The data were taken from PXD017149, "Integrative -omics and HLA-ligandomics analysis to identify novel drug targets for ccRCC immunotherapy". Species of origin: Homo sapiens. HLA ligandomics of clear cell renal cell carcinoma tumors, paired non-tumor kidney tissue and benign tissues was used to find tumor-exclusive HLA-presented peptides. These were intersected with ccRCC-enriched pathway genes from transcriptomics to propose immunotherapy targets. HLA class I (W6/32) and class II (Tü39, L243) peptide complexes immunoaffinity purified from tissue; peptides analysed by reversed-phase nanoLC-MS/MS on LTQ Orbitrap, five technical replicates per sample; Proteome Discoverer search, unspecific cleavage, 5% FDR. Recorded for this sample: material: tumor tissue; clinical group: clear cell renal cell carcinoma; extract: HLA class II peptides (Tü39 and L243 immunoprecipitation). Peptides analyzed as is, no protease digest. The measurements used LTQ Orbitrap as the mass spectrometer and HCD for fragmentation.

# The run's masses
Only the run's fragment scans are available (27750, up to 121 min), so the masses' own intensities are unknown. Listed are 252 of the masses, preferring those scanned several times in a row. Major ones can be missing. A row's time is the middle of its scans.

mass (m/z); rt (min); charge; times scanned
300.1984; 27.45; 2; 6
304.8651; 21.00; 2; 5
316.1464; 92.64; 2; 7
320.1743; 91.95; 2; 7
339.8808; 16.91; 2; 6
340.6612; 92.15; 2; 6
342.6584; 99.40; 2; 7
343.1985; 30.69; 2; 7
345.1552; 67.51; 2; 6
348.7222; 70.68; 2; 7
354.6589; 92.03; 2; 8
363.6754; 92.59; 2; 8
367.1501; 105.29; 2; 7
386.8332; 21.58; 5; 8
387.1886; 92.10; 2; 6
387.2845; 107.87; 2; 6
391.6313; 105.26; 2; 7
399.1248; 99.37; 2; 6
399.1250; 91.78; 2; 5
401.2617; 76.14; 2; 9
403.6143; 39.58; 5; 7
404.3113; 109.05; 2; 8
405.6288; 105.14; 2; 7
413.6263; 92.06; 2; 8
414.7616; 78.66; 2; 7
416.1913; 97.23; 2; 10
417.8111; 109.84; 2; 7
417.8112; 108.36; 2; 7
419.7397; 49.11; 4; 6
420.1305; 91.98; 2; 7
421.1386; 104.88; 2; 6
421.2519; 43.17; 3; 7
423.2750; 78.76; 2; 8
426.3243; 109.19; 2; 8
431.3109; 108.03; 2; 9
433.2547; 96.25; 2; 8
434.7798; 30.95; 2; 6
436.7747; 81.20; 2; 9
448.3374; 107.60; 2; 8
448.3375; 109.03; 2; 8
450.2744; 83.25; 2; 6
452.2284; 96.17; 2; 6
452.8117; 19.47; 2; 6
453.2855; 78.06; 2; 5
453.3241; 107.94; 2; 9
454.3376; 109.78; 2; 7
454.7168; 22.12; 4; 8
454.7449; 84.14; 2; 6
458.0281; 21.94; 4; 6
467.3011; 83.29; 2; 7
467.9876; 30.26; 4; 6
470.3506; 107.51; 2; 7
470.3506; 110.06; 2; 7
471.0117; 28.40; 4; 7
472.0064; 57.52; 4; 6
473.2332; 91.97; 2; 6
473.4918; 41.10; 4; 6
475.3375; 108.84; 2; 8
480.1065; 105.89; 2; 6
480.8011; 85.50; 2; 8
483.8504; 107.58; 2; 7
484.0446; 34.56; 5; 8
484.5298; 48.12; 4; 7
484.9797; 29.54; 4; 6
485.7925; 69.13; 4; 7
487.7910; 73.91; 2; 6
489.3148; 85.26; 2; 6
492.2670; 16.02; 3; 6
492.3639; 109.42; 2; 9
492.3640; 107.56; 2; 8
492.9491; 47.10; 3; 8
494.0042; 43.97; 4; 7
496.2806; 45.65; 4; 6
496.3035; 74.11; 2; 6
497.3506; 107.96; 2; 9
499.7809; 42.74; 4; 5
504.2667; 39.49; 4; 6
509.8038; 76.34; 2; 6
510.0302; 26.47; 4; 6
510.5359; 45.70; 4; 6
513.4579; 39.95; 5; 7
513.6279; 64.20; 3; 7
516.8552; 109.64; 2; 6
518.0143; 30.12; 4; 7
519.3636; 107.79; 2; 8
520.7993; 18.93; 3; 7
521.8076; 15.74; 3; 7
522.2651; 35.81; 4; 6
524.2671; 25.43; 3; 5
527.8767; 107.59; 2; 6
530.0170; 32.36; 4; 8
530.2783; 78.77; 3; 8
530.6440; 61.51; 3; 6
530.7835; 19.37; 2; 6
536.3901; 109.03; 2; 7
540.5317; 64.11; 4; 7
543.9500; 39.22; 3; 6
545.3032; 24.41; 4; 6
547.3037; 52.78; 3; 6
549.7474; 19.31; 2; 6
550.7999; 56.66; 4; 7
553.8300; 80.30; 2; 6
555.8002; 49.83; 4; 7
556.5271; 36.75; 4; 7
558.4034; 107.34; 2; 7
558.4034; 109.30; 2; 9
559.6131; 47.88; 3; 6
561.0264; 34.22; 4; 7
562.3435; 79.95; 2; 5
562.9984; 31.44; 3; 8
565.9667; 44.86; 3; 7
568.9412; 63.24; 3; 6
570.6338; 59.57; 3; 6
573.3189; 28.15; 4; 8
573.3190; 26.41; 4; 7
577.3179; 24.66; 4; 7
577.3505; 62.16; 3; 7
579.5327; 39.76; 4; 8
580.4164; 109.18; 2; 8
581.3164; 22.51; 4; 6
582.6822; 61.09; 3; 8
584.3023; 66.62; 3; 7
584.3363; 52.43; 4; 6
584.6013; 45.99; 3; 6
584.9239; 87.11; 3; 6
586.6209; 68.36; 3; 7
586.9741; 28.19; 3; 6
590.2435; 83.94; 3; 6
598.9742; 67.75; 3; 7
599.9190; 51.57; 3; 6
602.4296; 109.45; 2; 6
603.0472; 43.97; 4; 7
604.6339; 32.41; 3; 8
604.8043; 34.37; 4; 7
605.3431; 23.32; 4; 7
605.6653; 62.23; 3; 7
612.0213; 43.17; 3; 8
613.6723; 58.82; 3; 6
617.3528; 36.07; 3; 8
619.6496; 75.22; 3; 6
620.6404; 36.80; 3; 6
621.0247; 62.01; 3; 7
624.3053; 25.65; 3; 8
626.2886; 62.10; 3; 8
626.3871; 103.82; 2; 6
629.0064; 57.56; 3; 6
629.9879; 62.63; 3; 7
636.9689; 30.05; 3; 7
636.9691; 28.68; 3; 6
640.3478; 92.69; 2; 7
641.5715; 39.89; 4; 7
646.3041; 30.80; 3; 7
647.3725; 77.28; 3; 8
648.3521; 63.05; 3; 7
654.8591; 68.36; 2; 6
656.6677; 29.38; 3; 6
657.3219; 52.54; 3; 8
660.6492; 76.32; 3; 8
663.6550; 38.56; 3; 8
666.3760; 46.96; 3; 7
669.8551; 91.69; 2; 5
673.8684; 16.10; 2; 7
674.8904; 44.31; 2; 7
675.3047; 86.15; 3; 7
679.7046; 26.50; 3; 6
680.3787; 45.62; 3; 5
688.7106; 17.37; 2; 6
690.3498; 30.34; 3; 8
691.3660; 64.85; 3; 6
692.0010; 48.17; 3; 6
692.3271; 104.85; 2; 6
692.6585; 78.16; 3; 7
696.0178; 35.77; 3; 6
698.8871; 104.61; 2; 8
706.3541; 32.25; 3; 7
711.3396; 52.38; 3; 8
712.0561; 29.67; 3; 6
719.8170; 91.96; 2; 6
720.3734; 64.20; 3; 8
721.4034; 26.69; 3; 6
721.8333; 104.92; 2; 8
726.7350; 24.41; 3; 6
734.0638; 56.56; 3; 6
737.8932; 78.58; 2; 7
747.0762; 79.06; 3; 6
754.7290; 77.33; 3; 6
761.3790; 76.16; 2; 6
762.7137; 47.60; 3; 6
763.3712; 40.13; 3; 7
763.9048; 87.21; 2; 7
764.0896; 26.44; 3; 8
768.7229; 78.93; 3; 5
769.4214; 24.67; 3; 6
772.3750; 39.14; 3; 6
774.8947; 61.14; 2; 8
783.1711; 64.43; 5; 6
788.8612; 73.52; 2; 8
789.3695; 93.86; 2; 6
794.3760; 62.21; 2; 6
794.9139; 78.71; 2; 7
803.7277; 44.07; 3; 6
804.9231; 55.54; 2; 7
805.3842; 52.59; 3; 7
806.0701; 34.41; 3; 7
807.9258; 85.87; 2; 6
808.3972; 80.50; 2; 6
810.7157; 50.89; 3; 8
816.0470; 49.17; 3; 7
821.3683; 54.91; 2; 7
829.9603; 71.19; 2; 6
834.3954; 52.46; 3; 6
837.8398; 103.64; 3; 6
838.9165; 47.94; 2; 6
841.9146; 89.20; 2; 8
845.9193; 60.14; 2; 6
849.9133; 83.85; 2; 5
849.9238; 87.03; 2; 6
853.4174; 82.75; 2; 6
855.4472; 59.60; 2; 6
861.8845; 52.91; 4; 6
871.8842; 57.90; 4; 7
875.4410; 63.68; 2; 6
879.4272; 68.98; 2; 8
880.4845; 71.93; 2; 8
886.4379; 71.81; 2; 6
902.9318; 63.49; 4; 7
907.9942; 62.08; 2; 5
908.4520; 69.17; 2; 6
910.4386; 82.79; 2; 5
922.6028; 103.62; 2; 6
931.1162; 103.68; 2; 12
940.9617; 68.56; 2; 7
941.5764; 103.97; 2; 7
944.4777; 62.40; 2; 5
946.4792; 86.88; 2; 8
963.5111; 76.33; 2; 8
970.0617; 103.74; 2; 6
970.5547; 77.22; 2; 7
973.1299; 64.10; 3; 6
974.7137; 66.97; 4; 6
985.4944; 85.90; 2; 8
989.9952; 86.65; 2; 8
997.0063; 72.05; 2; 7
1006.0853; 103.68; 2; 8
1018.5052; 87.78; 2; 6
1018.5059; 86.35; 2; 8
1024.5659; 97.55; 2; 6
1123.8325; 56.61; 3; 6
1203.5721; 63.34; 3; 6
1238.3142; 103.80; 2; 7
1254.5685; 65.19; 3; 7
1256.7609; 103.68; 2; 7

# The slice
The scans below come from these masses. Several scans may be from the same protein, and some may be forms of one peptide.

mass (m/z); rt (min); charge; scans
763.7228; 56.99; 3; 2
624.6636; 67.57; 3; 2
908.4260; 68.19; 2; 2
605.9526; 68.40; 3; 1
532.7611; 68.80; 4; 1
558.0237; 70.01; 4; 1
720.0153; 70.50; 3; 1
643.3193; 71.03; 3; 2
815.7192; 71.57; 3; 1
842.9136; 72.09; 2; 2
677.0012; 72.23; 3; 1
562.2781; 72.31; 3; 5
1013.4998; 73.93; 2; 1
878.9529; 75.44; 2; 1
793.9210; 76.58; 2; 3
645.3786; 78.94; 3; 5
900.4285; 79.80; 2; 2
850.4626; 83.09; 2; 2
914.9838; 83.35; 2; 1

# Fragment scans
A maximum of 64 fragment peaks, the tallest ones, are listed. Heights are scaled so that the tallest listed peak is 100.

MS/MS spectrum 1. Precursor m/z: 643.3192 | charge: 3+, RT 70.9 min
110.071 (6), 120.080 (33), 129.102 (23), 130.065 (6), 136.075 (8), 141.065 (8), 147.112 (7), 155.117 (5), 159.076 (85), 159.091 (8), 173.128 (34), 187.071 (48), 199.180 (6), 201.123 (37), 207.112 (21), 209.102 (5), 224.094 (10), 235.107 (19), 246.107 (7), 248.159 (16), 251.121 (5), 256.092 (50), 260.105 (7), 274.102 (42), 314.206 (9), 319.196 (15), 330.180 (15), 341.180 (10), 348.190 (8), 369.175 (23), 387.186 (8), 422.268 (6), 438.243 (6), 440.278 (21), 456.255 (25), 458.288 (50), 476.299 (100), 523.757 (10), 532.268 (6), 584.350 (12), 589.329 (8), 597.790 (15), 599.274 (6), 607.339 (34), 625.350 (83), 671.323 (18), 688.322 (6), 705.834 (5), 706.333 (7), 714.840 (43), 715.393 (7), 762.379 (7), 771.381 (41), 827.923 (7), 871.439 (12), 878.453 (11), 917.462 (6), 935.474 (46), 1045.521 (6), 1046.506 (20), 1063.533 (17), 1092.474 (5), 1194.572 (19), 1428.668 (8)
Proposed peptide: DASLLSFMQGYMKHATK 99%
Protein: Apolipoprotein C-III (APOC3, P02656)
Peak assignments: H immonium at 110.071; F immonium at 120.080; y1-H2O at 129.102; Y immonium at 136.075; y1 at 147.112; a2 at 159.076; internal SL-CO at 173.128; b2 at 187.071; internal SL at 201.123; internal SF-CO at 207.112; internal HA at 209.102; internal SF at 235.107; a3 at 246.107; y2 at 248.159; b3-H2O at 256.092; internal MQ at 260.105; b3 at 274.102; internal SLL at 314.206; y3 at 319.196; internal LSF-H2O at 330.180; internal LSF at 348.190; b4-H2O at 369.175; b4 at 387.186; y4-H2O at 438.243; y4 at 456.255; y9-NH3(2+) at 523.757; y9(2+) at 532.268; y5 at 584.350; y10(2+) at 597.790; y11(2+) at 671.323; y12-H2O(2+) at 705.834; y12-NH3(2+) at 706.333; y12(2+) at 714.840; y6 at 715.393; y13-H2O(2+) at 762.379; y13(2+) at 771.381; y14(2+) at 827.923; y15(2+) at 871.439; y7 at 878.453; y8-H2O at 917.462; y8 at 935.474; y9-H2O at 1045.521; y9-NH3 at 1046.506; y9 at 1063.533; y10 at 1194.572; y12 at 1428.668

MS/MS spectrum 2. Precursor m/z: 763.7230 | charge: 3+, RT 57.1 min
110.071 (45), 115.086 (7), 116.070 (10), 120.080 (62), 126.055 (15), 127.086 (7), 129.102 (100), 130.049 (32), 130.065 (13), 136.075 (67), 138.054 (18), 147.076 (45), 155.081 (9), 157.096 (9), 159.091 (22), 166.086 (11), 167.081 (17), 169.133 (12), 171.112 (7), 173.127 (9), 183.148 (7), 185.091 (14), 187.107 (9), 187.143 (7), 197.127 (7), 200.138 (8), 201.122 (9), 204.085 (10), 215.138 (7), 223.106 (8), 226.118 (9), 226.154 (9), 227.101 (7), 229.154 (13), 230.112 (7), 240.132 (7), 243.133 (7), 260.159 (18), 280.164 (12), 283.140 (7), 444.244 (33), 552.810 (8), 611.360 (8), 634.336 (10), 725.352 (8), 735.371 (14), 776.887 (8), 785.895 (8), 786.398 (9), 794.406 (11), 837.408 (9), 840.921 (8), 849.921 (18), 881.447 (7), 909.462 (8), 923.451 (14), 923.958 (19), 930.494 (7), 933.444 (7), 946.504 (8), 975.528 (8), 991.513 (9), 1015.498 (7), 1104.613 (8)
Proposed peptide: RKTPQGPPEIYSDTQFPSLQ 98%
Protein: Protein CDV3 homolog (CDV3, Q9UKY7)
Peak assignments: F immonium at 120.080; internal GP-CO at 127.086; y1-NH3 at 130.049; Y immonium at 136.075; y1 at 147.076; internal GP at 155.081; internal PS-CO at 157.096; internal PS-H2O at 167.081; internal SL-CO at 173.127; internal PS at 185.091; internal SL at 201.122; internal PQ at 226.118; internal PE at 227.101; internal TQ at 230.112; y2-NH3 at 243.133; y2 at 260.159; internal PQG at 283.140; y4 at 444.244; b10(2+) at 552.810; b5 at 611.360; b11(2+) at 634.336; b13(2+) at 735.371; b14-H2O(2+) at 776.887; b14(2+) at 785.895; b14(2+) M+1 at 786.398; b15-H2O(2+) at 840.921; b15(2+) at 849.921; b16(2+) at 923.451; b16(2+) M+1 at 923.958; b18(2+) at 1015.498; b10 at 1104.613

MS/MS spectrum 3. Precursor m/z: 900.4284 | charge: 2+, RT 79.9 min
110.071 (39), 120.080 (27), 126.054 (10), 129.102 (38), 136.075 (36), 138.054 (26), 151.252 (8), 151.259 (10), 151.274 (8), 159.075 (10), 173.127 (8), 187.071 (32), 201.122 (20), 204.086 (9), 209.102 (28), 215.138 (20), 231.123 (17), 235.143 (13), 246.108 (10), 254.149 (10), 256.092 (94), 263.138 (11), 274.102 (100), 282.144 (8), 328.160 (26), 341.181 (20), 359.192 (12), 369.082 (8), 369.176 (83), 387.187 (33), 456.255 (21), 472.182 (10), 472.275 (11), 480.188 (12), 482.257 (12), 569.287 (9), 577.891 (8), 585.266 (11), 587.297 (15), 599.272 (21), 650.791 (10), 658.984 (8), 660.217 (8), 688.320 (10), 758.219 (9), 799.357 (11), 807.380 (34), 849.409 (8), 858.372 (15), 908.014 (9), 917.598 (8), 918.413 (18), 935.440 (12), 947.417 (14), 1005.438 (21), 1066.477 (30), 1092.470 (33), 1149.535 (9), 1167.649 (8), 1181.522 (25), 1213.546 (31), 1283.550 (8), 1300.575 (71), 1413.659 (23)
Relative to scan 1, the neutral mass is about 128.09 Da lighter. Recurring here: that scan's b2, b3 and b4. Shifted by that mass: scan 1's y4 to 328.160 (y3 here), y5 to 456.255 (y4 here), y8 to 807.380 (y7 here), y9 to 935.440 (y8 here), y10 to 1066.477 (y9 here).
Proposed peptide: DASLLSFMQGYMKHAT 99%
Protein: Apolipoprotein C-III (APOC3, P02656)
Peak assignments: H immonium at 110.071; F immonium at 120.080; Y immonium at 136.075; a2 at 159.075; internal SL-CO at 173.127; b2 at 187.071; internal SL at 201.122; internal HA at 209.102; a3 at 246.108; b3-H2O at 256.092; b3 at 274.102; y3 at 328.160; a4 at 359.192; b4-H2O at 369.176; b4 at 387.187; y4 at 456.255; internal MQGY at 480.188; b5-H2O at 482.257; b6-H2O at 569.287; b6 at 587.297; y11(2+) at 650.791; y7 at 807.380; y8-NH3 at 918.413; y8 at 935.440; y9 at 1066.477; b11 at 1213.546; y11-NH3 at 1283.550; y11 at 1300.575; y12 at 1413.659

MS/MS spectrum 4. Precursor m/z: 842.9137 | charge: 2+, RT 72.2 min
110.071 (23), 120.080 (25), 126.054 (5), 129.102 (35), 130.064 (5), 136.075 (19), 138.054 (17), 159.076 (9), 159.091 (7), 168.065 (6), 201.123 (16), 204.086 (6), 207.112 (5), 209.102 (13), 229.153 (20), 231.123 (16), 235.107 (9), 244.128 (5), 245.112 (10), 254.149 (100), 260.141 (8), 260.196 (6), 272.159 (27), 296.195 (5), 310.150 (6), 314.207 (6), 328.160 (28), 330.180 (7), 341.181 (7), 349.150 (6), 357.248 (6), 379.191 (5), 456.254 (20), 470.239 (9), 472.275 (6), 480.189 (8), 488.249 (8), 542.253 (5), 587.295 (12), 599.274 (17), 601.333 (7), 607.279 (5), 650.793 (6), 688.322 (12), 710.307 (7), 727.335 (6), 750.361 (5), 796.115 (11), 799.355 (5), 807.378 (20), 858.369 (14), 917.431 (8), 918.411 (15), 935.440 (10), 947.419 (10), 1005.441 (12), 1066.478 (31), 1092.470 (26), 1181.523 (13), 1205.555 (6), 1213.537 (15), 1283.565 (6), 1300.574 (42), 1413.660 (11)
Against scan 3, this peptide measures about 115.03 Da lighter. Shared peaks include that scan's y3, y4, y7, y8, y9, y11, y11(2+) and y12. Moved by the same mass: scan 3's b3 to 159.076 (b2 here), b4 to 272.159 (b3 here), b6 to 472.275 (b5 here).
Proposed peptide: ASLLSFMQGYMKHAT 99%
Protein: Apolipoprotein C-III (APOC3, P02656)
Peak assignments: H immonium at 110.071; F immonium at 120.080; Y immonium at 136.075; b2 at 159.076; internal SL at 201.123; internal SF-CO at 207.112; internal HA at 209.102; internal SF at 235.107; b3-H2O at 254.149; internal MK at 260.141; b3 at 272.159; internal SLL-H2O at 296.195; y3-H2O at 310.150; internal SLL at 314.207; y3 at 328.160; internal QGY at 349.150; y4 at 456.254; b5 at 472.275; internal MQGY at 480.189; y5 at 587.295; b6-H2O at 601.333; y10(2+) at 607.279; y11(2+) at 650.793; y6 at 750.361; y7 at 807.378; y8-H2O at 917.431; y8-NH3 at 918.411; y8 at 935.440; y9 at 1066.478; y10 at 1213.537; y11 at 1300.574; y12 at 1413.660

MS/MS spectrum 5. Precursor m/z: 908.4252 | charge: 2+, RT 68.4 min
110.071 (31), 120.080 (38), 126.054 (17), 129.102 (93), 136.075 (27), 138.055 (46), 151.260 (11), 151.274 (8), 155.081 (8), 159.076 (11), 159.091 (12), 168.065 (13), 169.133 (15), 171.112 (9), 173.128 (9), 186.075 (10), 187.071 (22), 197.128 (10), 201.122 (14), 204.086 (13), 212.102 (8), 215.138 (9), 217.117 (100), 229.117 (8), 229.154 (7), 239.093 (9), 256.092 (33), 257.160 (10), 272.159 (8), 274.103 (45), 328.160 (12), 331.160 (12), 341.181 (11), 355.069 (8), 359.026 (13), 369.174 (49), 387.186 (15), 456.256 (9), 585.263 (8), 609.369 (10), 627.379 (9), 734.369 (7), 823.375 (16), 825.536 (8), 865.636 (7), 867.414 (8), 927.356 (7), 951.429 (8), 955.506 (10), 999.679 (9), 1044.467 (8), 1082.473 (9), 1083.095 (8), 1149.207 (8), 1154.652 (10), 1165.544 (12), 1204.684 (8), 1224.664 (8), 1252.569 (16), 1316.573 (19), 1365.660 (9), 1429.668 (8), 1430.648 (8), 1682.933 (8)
Compared with scan 3, this peptide measures about 15.99 Da heavier. The peaks in common include scan 3's b2, b3, b4, y3 and y4. Shifted by that mass: that scan's y7 to 823.375, y8 to 951.429, y9 to 1082.473, y11 to 1316.573, y12 to 1429.668.
Proposed peptide: DASLLSFMQGYM[+15.9949]KHAT 99%
Protein: Apolipoprotein C-III (APOC3, P02656)
Peak assignments: H immonium at 110.071; F immonium at 120.080; Y immonium at 136.075; a2 at 159.076; b2 at 187.071; b3-H2O at 256.092; internal ASL at 272.159; b3 at 274.103; y3 at 328.160; b4-H2O at 369.174; b4 at 387.186; y4 at 456.256; b7 at 734.369; y7 at 823.375; y8 at 951.429; y9 at 1082.473; y10-CH4SO at 1165.544; y11-CH4SO at 1252.569; y11 at 1316.573; y12-CH4SO at 1365.660; y12 at 1429.668

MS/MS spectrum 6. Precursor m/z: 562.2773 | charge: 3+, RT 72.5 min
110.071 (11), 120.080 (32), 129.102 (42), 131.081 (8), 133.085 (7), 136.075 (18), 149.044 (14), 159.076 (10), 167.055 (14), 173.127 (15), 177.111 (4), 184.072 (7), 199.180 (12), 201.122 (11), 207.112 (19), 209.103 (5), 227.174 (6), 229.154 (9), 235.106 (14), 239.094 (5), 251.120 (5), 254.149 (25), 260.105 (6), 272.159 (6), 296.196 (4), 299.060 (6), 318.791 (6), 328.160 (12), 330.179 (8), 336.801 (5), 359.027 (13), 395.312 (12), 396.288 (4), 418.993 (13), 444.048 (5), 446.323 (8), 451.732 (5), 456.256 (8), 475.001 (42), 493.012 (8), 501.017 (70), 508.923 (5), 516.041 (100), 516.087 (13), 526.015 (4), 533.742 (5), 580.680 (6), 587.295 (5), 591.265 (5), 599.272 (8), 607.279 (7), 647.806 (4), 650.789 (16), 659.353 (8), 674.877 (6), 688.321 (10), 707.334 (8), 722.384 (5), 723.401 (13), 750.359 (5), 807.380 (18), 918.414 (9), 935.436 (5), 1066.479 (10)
The same neutral mass as scan 4, in a different charge state and at about the same time. Shared peaks include scan 4's y4, y5, y6, y7, y8, y9, y10(2+) and y11(2+).
Proposed peptide: ASLLSFMQGYMKHAT 99%
Protein: Apolipoprotein C-III (APOC3, P02656)
Peak assignments: H immonium at 110.071; F immonium at 120.080; a2 at 131.081; Y immonium at 136.075; b2 at 159.076; b3-H2O at 254.149; b3 at 272.159; y3 at 328.160; y4 at 456.256; y9(2+) at 533.742; y5 at 587.295; y10(2+) at 607.279; y11(2+) at 650.789; y12(2+) at 707.334; y6 at 750.359; y7 at 807.380; y8-NH3 at 918.414; y8 at 935.436; y9 at 1066.479

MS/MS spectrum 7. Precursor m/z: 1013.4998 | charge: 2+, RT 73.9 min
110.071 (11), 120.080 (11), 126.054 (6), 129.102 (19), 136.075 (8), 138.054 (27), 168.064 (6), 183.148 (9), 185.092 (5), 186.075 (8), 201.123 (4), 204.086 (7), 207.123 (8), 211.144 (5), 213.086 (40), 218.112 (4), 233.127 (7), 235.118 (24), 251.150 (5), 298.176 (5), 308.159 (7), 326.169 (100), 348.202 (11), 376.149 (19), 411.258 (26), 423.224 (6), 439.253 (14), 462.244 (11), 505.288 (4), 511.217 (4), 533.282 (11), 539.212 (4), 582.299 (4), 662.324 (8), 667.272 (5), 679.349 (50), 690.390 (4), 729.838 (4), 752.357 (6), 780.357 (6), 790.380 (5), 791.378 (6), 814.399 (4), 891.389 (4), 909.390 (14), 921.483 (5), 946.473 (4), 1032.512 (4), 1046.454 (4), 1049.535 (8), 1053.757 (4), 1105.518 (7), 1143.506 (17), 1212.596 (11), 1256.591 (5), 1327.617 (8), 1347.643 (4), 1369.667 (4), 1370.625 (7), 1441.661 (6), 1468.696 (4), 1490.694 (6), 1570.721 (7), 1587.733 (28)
Proposed peptide: LPDLPYDYGALEPHINAQ 99%
Protein: Superoxide dismutase [Mn], mitochondrial (SOD2, P04179)
Peak assignments: H immonium at 110.071; Y immonium at 136.075; a2 at 183.148; internal PD-CO at 185.092; internal PH-CO at 207.123; b2 at 211.144; internal PD at 213.086; y2 at 218.112; internal PH at 235.118; internal HI at 251.150; a3 at 298.176; b3-H2O at 308.159; b3 at 326.169; internal PHI at 348.202; internal PYD at 376.149; a4 at 411.258; internal PDLP at 423.224; b4 at 439.253; internal PHIN at 462.244; internal PHINA at 533.282; internal PYDY at 539.212; y5 at 582.299; y6-NH3 at 662.324; internal PYDYGA at 667.272; y6 at 679.349; y7-H2O at 790.380; b14(2+) at 791.378; b7 at 814.399; y8 at 921.483; y10-NH3 at 1032.512; y10 at 1049.535; b10 at 1105.518; y11 at 1212.596; y12 at 1327.617; b12 at 1347.643; y13 at 1490.694; y14-NH3 at 1570.721; y14 at 1587.733

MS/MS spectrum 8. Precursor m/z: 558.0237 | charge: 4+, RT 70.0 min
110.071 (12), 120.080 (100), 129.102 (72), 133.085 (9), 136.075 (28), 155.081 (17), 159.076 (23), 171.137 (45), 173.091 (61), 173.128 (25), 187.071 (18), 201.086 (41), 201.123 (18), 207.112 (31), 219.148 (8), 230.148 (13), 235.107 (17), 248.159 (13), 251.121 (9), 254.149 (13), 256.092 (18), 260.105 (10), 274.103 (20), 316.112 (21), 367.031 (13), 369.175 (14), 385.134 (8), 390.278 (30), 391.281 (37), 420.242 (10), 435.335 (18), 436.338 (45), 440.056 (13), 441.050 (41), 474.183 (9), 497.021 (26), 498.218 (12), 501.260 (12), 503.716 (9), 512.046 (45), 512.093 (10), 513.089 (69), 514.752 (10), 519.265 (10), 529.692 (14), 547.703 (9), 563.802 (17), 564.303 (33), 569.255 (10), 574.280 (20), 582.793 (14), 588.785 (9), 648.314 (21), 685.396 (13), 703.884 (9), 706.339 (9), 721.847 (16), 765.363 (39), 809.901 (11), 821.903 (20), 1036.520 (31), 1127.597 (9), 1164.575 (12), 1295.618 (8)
Proposed peptide: AEDASLLSFMQGYMKHATKT 99%
Protein: Apolipoprotein C-III (APOC3, P02656)
Peak assignments: H immonium at 110.071; F immonium at 120.080; Y immonium at 136.075; a2 at 173.091; b2 at 201.086; y2-H2O at 230.148; y2 at 248.159; internal DAS-H2O at 256.092; internal DAS at 274.103; b3 at 316.112; y4 at 420.242; b5 at 474.183; b6-H2O at 569.255; y10-NH3(2+) at 574.280; y10(2+) at 582.793; y11(2+) at 648.314; y6 at 685.396; y12(2+) at 721.847; y13(2+) at 765.363; y14(2+) at 821.903; y9 at 1036.520; y10 at 1164.575; y11 at 1295.618

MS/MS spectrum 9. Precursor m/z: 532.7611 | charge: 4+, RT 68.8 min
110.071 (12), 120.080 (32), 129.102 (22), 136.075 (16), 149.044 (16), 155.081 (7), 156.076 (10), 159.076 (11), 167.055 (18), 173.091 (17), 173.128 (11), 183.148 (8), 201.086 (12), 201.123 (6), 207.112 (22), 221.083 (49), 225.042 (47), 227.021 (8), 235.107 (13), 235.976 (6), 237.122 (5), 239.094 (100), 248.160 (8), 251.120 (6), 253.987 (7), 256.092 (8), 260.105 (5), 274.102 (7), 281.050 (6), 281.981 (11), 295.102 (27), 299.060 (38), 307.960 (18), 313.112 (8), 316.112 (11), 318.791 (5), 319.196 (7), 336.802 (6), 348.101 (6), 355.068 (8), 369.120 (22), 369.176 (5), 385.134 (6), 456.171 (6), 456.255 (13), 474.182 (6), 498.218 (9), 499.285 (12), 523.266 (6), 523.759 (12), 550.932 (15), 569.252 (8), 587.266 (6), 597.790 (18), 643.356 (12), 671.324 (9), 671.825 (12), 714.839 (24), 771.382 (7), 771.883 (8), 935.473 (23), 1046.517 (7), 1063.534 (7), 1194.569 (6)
Relative to scan 8, the neutral mass is about 101.05 Da lighter. Recurring here: that scan's b2, b3 and b5. Shifted by that mass, divided by the ion's charge: that scan's y4 to 319.196 (y3 here), y9 to 935.473 (y8 here), y10 to 1063.534 (y9 here), y11 to 1194.569 (y10 here), y11(2+) to 597.790 (y10(2+) here).
Proposed peptide: AEDASLLSFMQGYMKHATK 99%
Protein: Apolipoprotein C-III (APOC3, P02656)
Peak assignments: H immonium at 110.071; F immonium at 120.080; y1-H2O at 129.102; Y immonium at 136.075; a2 at 173.091; b2 at 201.086; y2 at 248.160; internal DAS-H2O at 256.092; internal DAS at 274.102; b3 at 316.112; y3 at 319.196; b5-H2O at 456.171; y4 at 456.255; b5 at 474.182; y9-H2O(2+) at 523.266; y9-NH3(2+) at 523.759; b6-H2O at 569.252; b6 at 587.266; y10(2+) at 597.790; y11(2+) at 671.324; y11(2+) M+1 at 671.825; y12(2+) at 714.839; y13(2+) at 771.382; y13(2+) M+1 at 771.883; y8 at 935.473; y9 at 1063.534; y10 at 1194.569

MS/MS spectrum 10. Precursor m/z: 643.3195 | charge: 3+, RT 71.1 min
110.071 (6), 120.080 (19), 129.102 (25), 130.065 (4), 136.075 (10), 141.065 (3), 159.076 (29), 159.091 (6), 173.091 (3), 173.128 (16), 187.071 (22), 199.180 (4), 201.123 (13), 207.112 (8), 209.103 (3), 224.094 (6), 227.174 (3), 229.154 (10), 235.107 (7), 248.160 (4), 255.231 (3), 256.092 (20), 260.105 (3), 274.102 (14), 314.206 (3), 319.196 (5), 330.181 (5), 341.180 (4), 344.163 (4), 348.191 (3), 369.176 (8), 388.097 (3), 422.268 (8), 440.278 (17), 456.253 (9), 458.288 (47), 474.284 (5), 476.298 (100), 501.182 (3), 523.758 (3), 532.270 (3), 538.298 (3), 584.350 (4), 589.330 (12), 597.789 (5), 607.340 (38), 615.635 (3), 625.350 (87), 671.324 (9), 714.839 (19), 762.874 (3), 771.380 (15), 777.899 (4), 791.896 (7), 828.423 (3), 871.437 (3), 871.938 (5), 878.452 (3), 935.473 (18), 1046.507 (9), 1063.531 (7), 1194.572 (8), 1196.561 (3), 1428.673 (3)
The same precursor as scan 1 and at about the same time. Shared peaks include that scan's y9(2+), y10, y10(2+), y11(2+), y12, y12(2+), y13(2+) and y15(2+).
Proposed peptide: DASLLSFMQGYMKHATK 99%
Protein: Apolipoprotein C-III (APOC3, P02656)
Peak assignments: H immonium at 110.071; F immonium at 120.080; y1-H2O at 129.102; Y immonium at 136.075; a2 at 159.076; b2 at 187.071; y2 at 248.160; b3-H2O at 256.092; b3 at 274.102; internal SLL at 314.206; y3 at 319.196; internal LSF-H2O at 330.181; internal LSF at 348.191; b4-H2O at 369.176; y4 at 456.253; y9-NH3(2+) at 523.758; y9(2+) at 532.270; y5 at 584.350; y10(2+) at 597.789; y11(2+) at 671.324; y12(2+) at 714.839; y13-NH3(2+) at 762.874; y13(2+) at 771.380; y15(2+) at 871.437; y15(2+) M+1 at 871.938; y7 at 878.452; y8 at 935.473; y9-NH3 at 1046.507; y9 at 1063.531; y10 at 1194.572; y12 at 1428.673

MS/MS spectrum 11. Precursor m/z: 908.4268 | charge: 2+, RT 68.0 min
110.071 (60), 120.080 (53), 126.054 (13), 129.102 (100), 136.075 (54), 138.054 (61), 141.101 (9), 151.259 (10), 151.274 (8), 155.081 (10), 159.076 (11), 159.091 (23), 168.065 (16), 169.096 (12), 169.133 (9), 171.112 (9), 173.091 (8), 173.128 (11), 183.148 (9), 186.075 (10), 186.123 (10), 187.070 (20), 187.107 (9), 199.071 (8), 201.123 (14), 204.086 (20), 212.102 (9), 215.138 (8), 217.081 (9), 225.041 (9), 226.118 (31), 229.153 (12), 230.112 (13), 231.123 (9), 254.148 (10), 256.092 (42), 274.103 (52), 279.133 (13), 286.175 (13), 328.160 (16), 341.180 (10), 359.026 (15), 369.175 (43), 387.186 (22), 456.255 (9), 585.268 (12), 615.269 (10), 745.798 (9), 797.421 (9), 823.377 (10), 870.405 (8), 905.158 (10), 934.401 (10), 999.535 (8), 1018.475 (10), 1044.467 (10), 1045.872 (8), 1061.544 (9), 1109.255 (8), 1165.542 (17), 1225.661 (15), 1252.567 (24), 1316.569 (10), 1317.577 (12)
The same precursor as scan 5 and at about the same time. Shared peaks include scan 5's b2, b3, b4, y3, y4, y7 and y11.
Proposed peptide: DASLLSFMQGYM[+15.9949]KHAT 95%
Protein: Apolipoprotein C-III (APOC3, P02656)
Peak assignments: H immonium at 110.071; F immonium at 120.080; Y immonium at 136.075; a2 at 159.076; y2-H2O at 173.091; b2 at 187.070; b3-H2O at 256.092; b3 at 274.103; y3 at 328.160; b4-H2O at 369.175; b4 at 387.186; y4 at 456.255; y10(2+) at 615.269; y7 at 823.377; y8-NH3 at 934.401; y9-CH4SO at 1018.475; y10-CH4SO at 1165.542; y11-CH4SO at 1252.567; y11 at 1316.569; y11 M+1 at 1317.577

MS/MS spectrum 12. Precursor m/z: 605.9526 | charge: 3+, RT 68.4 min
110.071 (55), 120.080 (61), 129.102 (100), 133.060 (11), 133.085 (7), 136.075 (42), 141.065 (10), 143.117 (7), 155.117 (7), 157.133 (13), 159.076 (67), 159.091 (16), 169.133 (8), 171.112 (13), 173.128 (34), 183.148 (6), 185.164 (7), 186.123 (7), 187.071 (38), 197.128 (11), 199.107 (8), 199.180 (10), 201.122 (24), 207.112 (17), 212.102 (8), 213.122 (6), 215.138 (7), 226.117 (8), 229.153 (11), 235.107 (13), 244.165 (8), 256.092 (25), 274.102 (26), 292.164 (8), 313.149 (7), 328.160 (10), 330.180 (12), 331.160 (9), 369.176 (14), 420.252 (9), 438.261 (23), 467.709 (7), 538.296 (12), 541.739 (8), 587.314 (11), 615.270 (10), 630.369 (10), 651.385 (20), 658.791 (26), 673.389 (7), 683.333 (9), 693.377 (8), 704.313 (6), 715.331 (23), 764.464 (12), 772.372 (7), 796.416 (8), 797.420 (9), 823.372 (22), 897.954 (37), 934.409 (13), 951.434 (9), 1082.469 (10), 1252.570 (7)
The same neutral mass as scan 5, at another charge and at about the same time. Recurring here: that scan's b2, b3, y3, y7, y8 and y9.
Proposed peptide: DASLLSFMQGYM[+15.9949]KHAT 99%
Protein: Apolipoprotein C-III (APOC3, P02656)
Peak assignments: H immonium at 110.071; F immonium at 120.080; Y immonium at 136.075; a2 at 159.076; internal SL-CO at 173.128; b2 at 187.071; internal SL at 201.122; internal SF-CO at 207.112; internal SF at 235.107; b3-H2O at 256.092; b3 at 274.102; y3 at 328.160; b4-H2O at 369.176; y8-NH3(2+) at 467.709; y9(2+) at 541.739; y10(2+) at 615.270; y11(2+) at 658.791; y12-CH4SO(2+) at 683.333; y12(2+) at 715.331; y7 at 823.372; y8-NH3 at 934.409; y8 at 951.434; y9 at 1082.469; y11-CH4SO at 1252.570

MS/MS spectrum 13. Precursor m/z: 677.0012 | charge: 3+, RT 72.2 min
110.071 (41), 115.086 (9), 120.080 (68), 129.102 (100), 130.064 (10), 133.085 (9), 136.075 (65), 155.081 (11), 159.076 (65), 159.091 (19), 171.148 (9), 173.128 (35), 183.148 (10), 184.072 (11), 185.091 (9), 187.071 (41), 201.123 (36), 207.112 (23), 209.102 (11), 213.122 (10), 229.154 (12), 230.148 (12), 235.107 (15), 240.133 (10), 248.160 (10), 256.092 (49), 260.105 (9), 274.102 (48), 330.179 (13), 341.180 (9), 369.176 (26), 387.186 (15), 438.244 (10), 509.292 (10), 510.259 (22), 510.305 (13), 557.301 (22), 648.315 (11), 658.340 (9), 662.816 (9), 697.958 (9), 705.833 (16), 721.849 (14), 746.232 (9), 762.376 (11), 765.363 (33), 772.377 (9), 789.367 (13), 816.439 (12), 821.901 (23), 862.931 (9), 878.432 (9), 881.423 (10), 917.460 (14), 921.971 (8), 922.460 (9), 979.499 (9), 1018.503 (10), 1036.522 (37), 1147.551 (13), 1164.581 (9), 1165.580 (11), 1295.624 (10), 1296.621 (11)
Against scan 10, the neutral mass is about 101.05 Da heavier. Recurring here: scan 10's b2 and b3. Moved by the same mass: that scan's y4 to 557.301 (y5 here), y7 to 979.499 (y8 here), y8 to 1036.522 (y9 here), y9 to 1164.581 (y10 here), y10 to 1295.624 (y11 here).
Proposed peptide: DASLLSFMQGYMKHATKT 99%
Protein: Apolipoprotein C-III (APOC3, P02656)
Peak assignments: H immonium at 110.071; F immonium at 120.080; Y immonium at 136.075; a2 at 159.076; internal SL-CO at 173.128; b2 at 187.071; internal SL at 201.123; internal SF-CO at 207.112; internal HA at 209.102; y2-H2O at 230.148; internal SF at 235.107; y2 at 248.160; b3-H2O at 256.092; internal MQ at 260.105; b3 at 274.102; b4-H2O at 369.176; b4 at 387.186; internal KHAT at 438.244; y5 at 557.301; y11(2+) at 648.315; y12(2+) at 721.849; y13(2+) at 765.363; y7 at 816.439; y14(2+) at 821.901; y16(2+) at 921.971; y8 at 979.499; y9-H2O at 1018.503; y9 at 1036.522; y10-NH3 at 1147.551; y10 at 1164.581; y10 M+1 at 1165.580; y11 at 1295.624; y11 M+1 at 1296.621

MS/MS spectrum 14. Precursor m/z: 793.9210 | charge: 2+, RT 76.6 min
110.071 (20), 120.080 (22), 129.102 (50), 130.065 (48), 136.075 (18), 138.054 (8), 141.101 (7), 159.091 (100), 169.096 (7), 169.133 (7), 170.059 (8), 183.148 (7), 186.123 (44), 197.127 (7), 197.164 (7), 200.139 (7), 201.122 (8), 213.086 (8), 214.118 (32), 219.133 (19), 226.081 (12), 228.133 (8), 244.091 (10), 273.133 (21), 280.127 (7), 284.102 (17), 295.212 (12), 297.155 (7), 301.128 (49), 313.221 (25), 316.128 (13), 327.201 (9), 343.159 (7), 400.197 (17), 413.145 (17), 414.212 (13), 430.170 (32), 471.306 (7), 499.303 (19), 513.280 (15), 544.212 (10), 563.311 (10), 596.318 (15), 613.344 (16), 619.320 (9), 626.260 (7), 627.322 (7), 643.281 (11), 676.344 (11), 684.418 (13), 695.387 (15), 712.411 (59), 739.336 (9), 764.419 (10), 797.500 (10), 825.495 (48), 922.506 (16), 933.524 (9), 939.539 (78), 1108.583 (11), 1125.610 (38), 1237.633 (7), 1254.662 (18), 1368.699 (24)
Proposed peptide: KAIWNVINWENVT 99%
Protein: Superoxide dismutase [Mn], mitochondrial (SOD2, P04179)
Peak assignments: W immonium at 159.091; internal NV-CO at 186.123; b2 at 200.139; y2-H2O at 201.122; internal NV at 214.118; y2 at 219.133; internal EN-H2O at 226.081; internal IN at 228.133; internal EN at 244.091; internal WN-CO at 273.133; b3-H2O at 295.212; internal WN at 301.128; b3 at 313.221; internal WE at 316.128; internal NVI at 327.201; internal ENV at 343.159; internal WNV at 400.197; internal IWN at 414.212; internal NWE at 430.170; a4 at 471.306; b4 at 499.303; internal IWNV at 513.280; internal NWEN at 544.212; b9(2+) at 563.311; b5-NH3 at 596.318; b5 at 613.344; b10-NH3(2+) at 619.320; b11-NH3(2+) at 676.344; a6 at 684.418; b6-NH3 at 695.387; b6 at 712.411; a7 at 797.500; b7 at 825.495; b8-NH3 at 922.506; b8 at 939.539; b9-NH3 at 1108.583; b9 at 1125.610; b10-NH3 at 1237.633; b10 at 1254.662; b11 at 1368.699

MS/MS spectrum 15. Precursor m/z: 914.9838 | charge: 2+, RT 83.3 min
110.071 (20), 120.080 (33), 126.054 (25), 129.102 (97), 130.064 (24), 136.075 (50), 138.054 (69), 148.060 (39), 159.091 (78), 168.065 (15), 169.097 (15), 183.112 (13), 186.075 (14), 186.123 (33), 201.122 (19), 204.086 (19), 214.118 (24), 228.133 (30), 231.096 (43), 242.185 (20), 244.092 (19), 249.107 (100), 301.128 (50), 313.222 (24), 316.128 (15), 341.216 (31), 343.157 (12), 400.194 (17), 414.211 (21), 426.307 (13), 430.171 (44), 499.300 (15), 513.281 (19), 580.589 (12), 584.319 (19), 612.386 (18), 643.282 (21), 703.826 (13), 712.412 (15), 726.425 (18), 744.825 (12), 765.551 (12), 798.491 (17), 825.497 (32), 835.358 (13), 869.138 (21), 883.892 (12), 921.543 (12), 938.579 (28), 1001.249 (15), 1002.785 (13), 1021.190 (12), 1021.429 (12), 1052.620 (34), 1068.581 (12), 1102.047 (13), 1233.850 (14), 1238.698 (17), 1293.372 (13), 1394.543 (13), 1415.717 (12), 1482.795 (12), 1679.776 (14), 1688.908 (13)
Proposed peptide: LKAIWNVINWENVTE 99%
Protein: Superoxide dismutase [Mn], mitochondrial (SOD2, P04179)
Peak assignments: y1 at 148.060; W immonium at 159.091; y2-H2O at 231.096; b2 at 242.185; y2 at 249.107; b3 at 313.222; internal ENV at 343.157; internal WNV at 400.194; internal IWN at 414.211; b4 at 426.307; internal NWE at 430.171; internal KAIW at 499.300; internal IWNV at 513.281; b5 at 612.386; b6 at 726.425; b7 at 825.497; b8-NH3 at 921.543; b8 at 938.579; b9 at 1052.620; b10 at 1238.698

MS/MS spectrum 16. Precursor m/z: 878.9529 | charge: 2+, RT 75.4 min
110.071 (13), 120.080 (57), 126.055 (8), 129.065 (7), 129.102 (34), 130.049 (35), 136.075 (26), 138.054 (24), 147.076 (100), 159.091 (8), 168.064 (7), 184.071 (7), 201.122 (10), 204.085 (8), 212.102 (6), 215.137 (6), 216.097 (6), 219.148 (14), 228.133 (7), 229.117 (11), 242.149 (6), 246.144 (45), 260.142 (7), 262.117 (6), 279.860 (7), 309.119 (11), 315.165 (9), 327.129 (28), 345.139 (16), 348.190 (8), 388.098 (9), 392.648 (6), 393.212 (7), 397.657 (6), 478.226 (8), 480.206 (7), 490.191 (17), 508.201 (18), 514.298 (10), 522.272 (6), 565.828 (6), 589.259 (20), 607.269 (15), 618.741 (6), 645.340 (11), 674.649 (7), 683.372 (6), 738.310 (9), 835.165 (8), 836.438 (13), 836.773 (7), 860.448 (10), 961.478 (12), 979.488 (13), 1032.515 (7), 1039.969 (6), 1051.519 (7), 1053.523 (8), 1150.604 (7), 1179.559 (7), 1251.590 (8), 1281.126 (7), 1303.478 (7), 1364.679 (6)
Proposed peptide: ESQYVMKIANSLFVQ 99%
Protein: Neuroserpin (SERPINI1, Q99574)
Peak assignments: F immonium at 120.080; y1-H2O at 129.065; y1-NH3 at 130.049; Y immonium at 136.075; y1 at 147.076; internal SL at 201.122; internal SQ at 216.097; y2-H2O at 228.133; y2-NH3 at 229.117; y2 at 246.144; internal MK at 260.142; internal NSL at 315.165; b3-H2O at 327.129; b3 at 345.139; internal SLF at 348.190; y3 at 393.212; internal SQYV at 478.226; a4 at 480.206; b4-H2O at 490.191; b4 at 508.201; internal YVMK at 522.272; b5-H2O at 589.259; b5 at 607.269; b6 at 738.310; b8-H2O at 961.478; b8 at 979.488; b9-H2O at 1032.515; b11 at 1251.590; b12 at 1364.679

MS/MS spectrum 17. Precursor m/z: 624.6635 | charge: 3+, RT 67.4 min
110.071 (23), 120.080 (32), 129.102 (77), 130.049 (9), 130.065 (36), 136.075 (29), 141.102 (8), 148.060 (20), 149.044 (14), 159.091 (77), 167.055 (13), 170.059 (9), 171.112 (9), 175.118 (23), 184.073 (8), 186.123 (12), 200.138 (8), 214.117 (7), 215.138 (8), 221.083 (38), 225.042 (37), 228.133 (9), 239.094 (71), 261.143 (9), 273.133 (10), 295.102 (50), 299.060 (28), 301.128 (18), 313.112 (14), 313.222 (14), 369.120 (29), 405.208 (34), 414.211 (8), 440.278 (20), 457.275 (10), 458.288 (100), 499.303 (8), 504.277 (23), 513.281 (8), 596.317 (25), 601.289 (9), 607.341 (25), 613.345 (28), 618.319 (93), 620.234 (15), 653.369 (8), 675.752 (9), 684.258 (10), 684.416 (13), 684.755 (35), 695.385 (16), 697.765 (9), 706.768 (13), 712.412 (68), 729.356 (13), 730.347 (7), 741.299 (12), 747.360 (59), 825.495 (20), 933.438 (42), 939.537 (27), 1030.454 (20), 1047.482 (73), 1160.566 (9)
Against scan 14, the neutral mass is about 285.14 Da heavier. The peaks in common include scan 14's b2, b3, b4, b5, b6, b7 and b8. Moved by the same mass: that scan's y2 to 504.277 (y4 here).
Proposed peptide: KAIWNVINWENVTER 99%
Protein: Superoxide dismutase [Mn], mitochondrial (SOD2, P04179)
Peak assignments: W immonium at 159.091; y1 at 175.118; internal NV-CO at 186.123; b2 at 200.138; internal NV at 214.117; internal IN at 228.133; internal WN-CO at 273.133; internal WN at 301.128; b3 at 313.222; y3 at 405.208; internal IWN at 414.211; b4 at 499.303; y4 at 504.277; internal IWNV at 513.281; b5-NH3 at 596.317; y5-NH3 at 601.289; b5 at 613.345; y5 at 618.319; a6 at 684.416; b6-NH3 at 695.385; b6 at 712.412; y6-H2O at 729.356; y6 at 747.360; b7 at 825.495; y7 at 933.438; b8 at 939.537; y8-NH3 at 1030.454; y8 at 1047.482; y9 at 1160.566

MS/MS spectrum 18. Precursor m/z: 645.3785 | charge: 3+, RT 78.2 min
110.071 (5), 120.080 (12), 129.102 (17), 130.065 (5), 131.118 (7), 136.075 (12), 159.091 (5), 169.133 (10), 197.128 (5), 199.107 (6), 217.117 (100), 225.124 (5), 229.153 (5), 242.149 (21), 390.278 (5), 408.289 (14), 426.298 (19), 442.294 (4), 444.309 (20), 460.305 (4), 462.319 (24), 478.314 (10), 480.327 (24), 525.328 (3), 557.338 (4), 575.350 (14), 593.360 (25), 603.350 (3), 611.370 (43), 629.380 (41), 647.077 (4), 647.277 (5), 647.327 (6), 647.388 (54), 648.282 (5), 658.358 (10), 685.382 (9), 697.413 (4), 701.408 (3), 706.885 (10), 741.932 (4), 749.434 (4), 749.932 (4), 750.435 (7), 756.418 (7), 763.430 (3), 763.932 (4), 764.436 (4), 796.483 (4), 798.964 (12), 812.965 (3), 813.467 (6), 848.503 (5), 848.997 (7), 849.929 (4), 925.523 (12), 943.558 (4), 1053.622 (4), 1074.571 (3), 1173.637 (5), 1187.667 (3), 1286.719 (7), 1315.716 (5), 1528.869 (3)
Proposed peptide: VLPIIQRWSQTKTAVPP 40%
Protein: Histone-lysine N-methyltransferase SETD2 (SETD2, Q9BYW2), if the peptide is right
Peak assignments: W immonium at 159.091; b10(2+) at 611.370; y13(2+) at 756.418; y14(2+) at 812.965; y14(2+) M+1 at 813.467

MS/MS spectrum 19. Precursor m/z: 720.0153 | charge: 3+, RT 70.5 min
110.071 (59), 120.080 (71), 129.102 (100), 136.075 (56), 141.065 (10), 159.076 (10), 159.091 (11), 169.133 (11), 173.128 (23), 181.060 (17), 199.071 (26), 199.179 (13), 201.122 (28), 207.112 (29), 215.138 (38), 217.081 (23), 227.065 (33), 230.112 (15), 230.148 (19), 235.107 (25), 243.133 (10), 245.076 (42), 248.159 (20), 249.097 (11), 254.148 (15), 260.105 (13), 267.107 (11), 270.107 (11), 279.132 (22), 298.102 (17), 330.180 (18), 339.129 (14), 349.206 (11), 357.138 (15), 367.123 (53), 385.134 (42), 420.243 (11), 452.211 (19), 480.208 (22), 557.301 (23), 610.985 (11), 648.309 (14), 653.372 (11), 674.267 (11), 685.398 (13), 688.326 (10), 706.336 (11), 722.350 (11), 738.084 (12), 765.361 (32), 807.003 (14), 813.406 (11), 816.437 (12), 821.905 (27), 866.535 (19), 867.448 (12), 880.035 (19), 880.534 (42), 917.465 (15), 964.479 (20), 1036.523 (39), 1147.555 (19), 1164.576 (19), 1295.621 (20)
Relative to scan 8, this peptide measures about 71.04 Da lighter. Shared peaks include scan 8's y4, y6, y9, y10, y11, y11(2+), y13(2+) and y14(2+). Moved by the same mass: that scan's b3 to 245.076 (b2 here).
Proposed peptide: EDASLLSFMQGYMKHATKT 99%
Protein: Apolipoprotein C-III (APOC3, P02656)
Peak assignments: H immonium at 110.071; F immonium at 120.080; Y immonium at 136.075; internal AS-H2O at 141.065; internal AS at 159.076; internal SL-CO at 173.128; internal SL at 201.122; internal SF-CO at 207.112; a2 at 217.081; b2-H2O at 227.065; y2-H2O at 230.148; internal SF at 235.107; b2 at 245.076; y2 at 248.159; internal MQ at 260.105; b3-H2O at 298.102; y3 at 349.206; b4-H2O at 385.134; y4 at 420.243; y5 at 557.301; y11(2+) at 648.309; y6 at 685.398; y13(2+) at 765.361; y7 at 816.437; y14(2+) at 821.905; y9 at 1036.523; y10-NH3 at 1147.555; y10 at 1164.576; y11 at 1295.621

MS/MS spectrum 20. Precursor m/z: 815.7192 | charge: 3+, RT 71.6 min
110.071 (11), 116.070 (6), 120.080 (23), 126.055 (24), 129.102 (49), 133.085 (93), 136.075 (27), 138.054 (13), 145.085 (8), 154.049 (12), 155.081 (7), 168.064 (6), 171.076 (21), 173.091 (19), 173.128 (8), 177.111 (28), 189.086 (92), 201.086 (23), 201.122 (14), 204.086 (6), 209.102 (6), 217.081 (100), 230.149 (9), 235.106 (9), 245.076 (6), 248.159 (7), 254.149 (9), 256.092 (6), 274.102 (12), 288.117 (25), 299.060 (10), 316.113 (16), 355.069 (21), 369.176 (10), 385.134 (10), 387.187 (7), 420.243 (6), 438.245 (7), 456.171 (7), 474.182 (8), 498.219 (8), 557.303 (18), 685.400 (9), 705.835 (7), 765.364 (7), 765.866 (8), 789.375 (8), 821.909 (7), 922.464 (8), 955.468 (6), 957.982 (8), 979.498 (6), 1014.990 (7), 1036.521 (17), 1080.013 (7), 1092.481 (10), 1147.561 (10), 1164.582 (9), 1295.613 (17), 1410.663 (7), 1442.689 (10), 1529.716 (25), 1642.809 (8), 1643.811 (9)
Against scan 8, the neutral mass is about 216.07 Da heavier. Shared peaks include scan 8's y2, y4, y6, y9, y10, y11, y13(2+) and y14(2+).
Proposed peptide: SEAEDASLLSFMQGYMKHATKT 99%
Protein: Apolipoprotein C-III (APOC3, P02656)
Peak assignments: H immonium at 110.071; y2-NH3(2+) at 116.070; F immonium at 120.080; Y immonium at 136.075; internal AT-H2O at 155.081; internal AT at 173.091; internal SL-CO at 173.128; a2 at 189.086; internal EA at 201.086; internal SL at 201.122; internal HA at 209.102; b2 at 217.081; y2-H2O at 230.149; internal SF at 235.106; internal ED at 245.076; y2 at 248.159; internal DAS-H2O at 256.092; internal DAS at 274.102; b3 at 288.117; internal AED at 316.113; internal DASL at 387.187; y4 at 420.243; internal KHAT at 438.245; y5 at 557.303; y6 at 685.400; y13(2+) at 765.364; y13(2+) M+1 at 765.866; y14(2+) at 821.909; y8 at 979.498; y18(2+) at 1014.990; y9 at 1036.521; y10-NH3 at 1147.561; y10 at 1164.582; y11 at 1295.613; y12 at 1442.689; y13 at 1529.716; y14 at 1642.809; y14 M+1 at 1643.811

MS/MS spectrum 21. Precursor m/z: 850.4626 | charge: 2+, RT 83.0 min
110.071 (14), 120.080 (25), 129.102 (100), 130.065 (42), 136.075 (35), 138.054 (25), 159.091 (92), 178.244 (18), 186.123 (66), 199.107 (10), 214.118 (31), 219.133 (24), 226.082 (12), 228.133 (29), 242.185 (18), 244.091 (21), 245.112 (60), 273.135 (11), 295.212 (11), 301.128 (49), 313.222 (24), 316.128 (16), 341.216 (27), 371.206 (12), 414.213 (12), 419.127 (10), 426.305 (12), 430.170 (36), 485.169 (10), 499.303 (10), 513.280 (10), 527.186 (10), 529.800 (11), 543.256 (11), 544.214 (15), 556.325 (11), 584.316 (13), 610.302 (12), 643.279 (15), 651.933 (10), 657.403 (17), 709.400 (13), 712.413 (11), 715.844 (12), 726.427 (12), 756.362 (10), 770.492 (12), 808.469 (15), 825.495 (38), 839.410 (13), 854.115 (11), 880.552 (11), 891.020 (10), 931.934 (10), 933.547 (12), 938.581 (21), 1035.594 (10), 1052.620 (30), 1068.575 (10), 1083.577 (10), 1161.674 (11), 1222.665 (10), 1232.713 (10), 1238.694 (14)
Compared with scan 14, the neutral mass is about 113.08 Da heavier. Recurring here: scan 14's y2. Shifted by that mass: that scan's b2 to 313.222 (b3 here), b3 to 426.305 (b4 here), b5 to 726.427 (b6 here), b6 to 825.495 (b7 here), b7 to 938.581 (b8 here).
Proposed peptide: LKAIWNVINWENVT 99%
Protein: Superoxide dismutase [Mn], mitochondrial (SOD2, P04179)
Peak assignments: W immonium at 159.091; y2 at 219.133; b2 at 242.185; b3-H2O at 295.212; b3 at 313.222; internal AIW at 371.206; internal IWN at 414.213; b4 at 426.305; internal NWE at 430.170; internal KAIW at 499.303; internal IWNV at 513.280; internal INWE at 543.256; internal NWEN at 544.214; b6-NH3 at 709.400; b6 at 726.427; b7-NH3 at 808.469; b7 at 825.495; b8 at 938.581; b9-NH3 at 1035.594; b9 at 1052.620; b10 at 1238.694

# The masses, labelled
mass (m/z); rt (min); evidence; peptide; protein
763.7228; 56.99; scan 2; RKTPQGPPEIYSDTQFPSLQ; CDV3
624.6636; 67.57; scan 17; KAIWNVINWENVTER; SOD2
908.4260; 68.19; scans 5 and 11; DASLLSFMQGYM[+15.9949]KHAT; APOC3
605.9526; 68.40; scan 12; DASLLSFMQGYM[+15.9949]KHAT; APOC3
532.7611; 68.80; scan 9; AEDASLLSFMQGYMKHATK; APOC3
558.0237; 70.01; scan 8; AEDASLLSFMQGYMKHATKT; APOC3
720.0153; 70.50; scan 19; EDASLLSFMQGYMKHATKT; APOC3
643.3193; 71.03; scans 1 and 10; DASLLSFMQGYMKHATK; APOC3
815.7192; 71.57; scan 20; SEAEDASLLSFMQGYMKHATKT; APOC3
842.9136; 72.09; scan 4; ASLLSFMQGYMKHAT; APOC3
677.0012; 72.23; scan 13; DASLLSFMQGYMKHATKT; APOC3
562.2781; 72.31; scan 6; ASLLSFMQGYMKHAT; APOC3
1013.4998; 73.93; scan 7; LPDLPYDYGALEPHINAQ; SOD2
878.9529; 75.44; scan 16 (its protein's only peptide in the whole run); ESQYVMKIANSLFVQ; SERPINI1 (rests on one peptide)
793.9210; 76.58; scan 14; KAIWNVINWENVT; SOD2
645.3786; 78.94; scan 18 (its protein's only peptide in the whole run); VLPIIQRWSQTKTAVPP (only a guess); SETD2, if the peptide is right (rests on one peptide)
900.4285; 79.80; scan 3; DASLLSFMQGYMKHAT; APOC3
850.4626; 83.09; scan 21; LKAIWNVINWENVT; SOD2
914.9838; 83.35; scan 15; LKAIWNVINWENVTE; SOD2

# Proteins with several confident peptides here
- Scans 1, 3, 4, 5, 6, 8, 9, 10, 11, 12, 13, 19 and 20: 8 peptides of Apolipoprotein C-III (APOC3, P02656). These scans cover residues 21-42 of its 99 residues.
- Scans 7, 14, 15, 17 and 21: 5 peptides of Superoxide dismutase [Mn], mitochondrial (SOD2, P04179). These scans cover residues 28-45 and 201-216 of its 222 residues.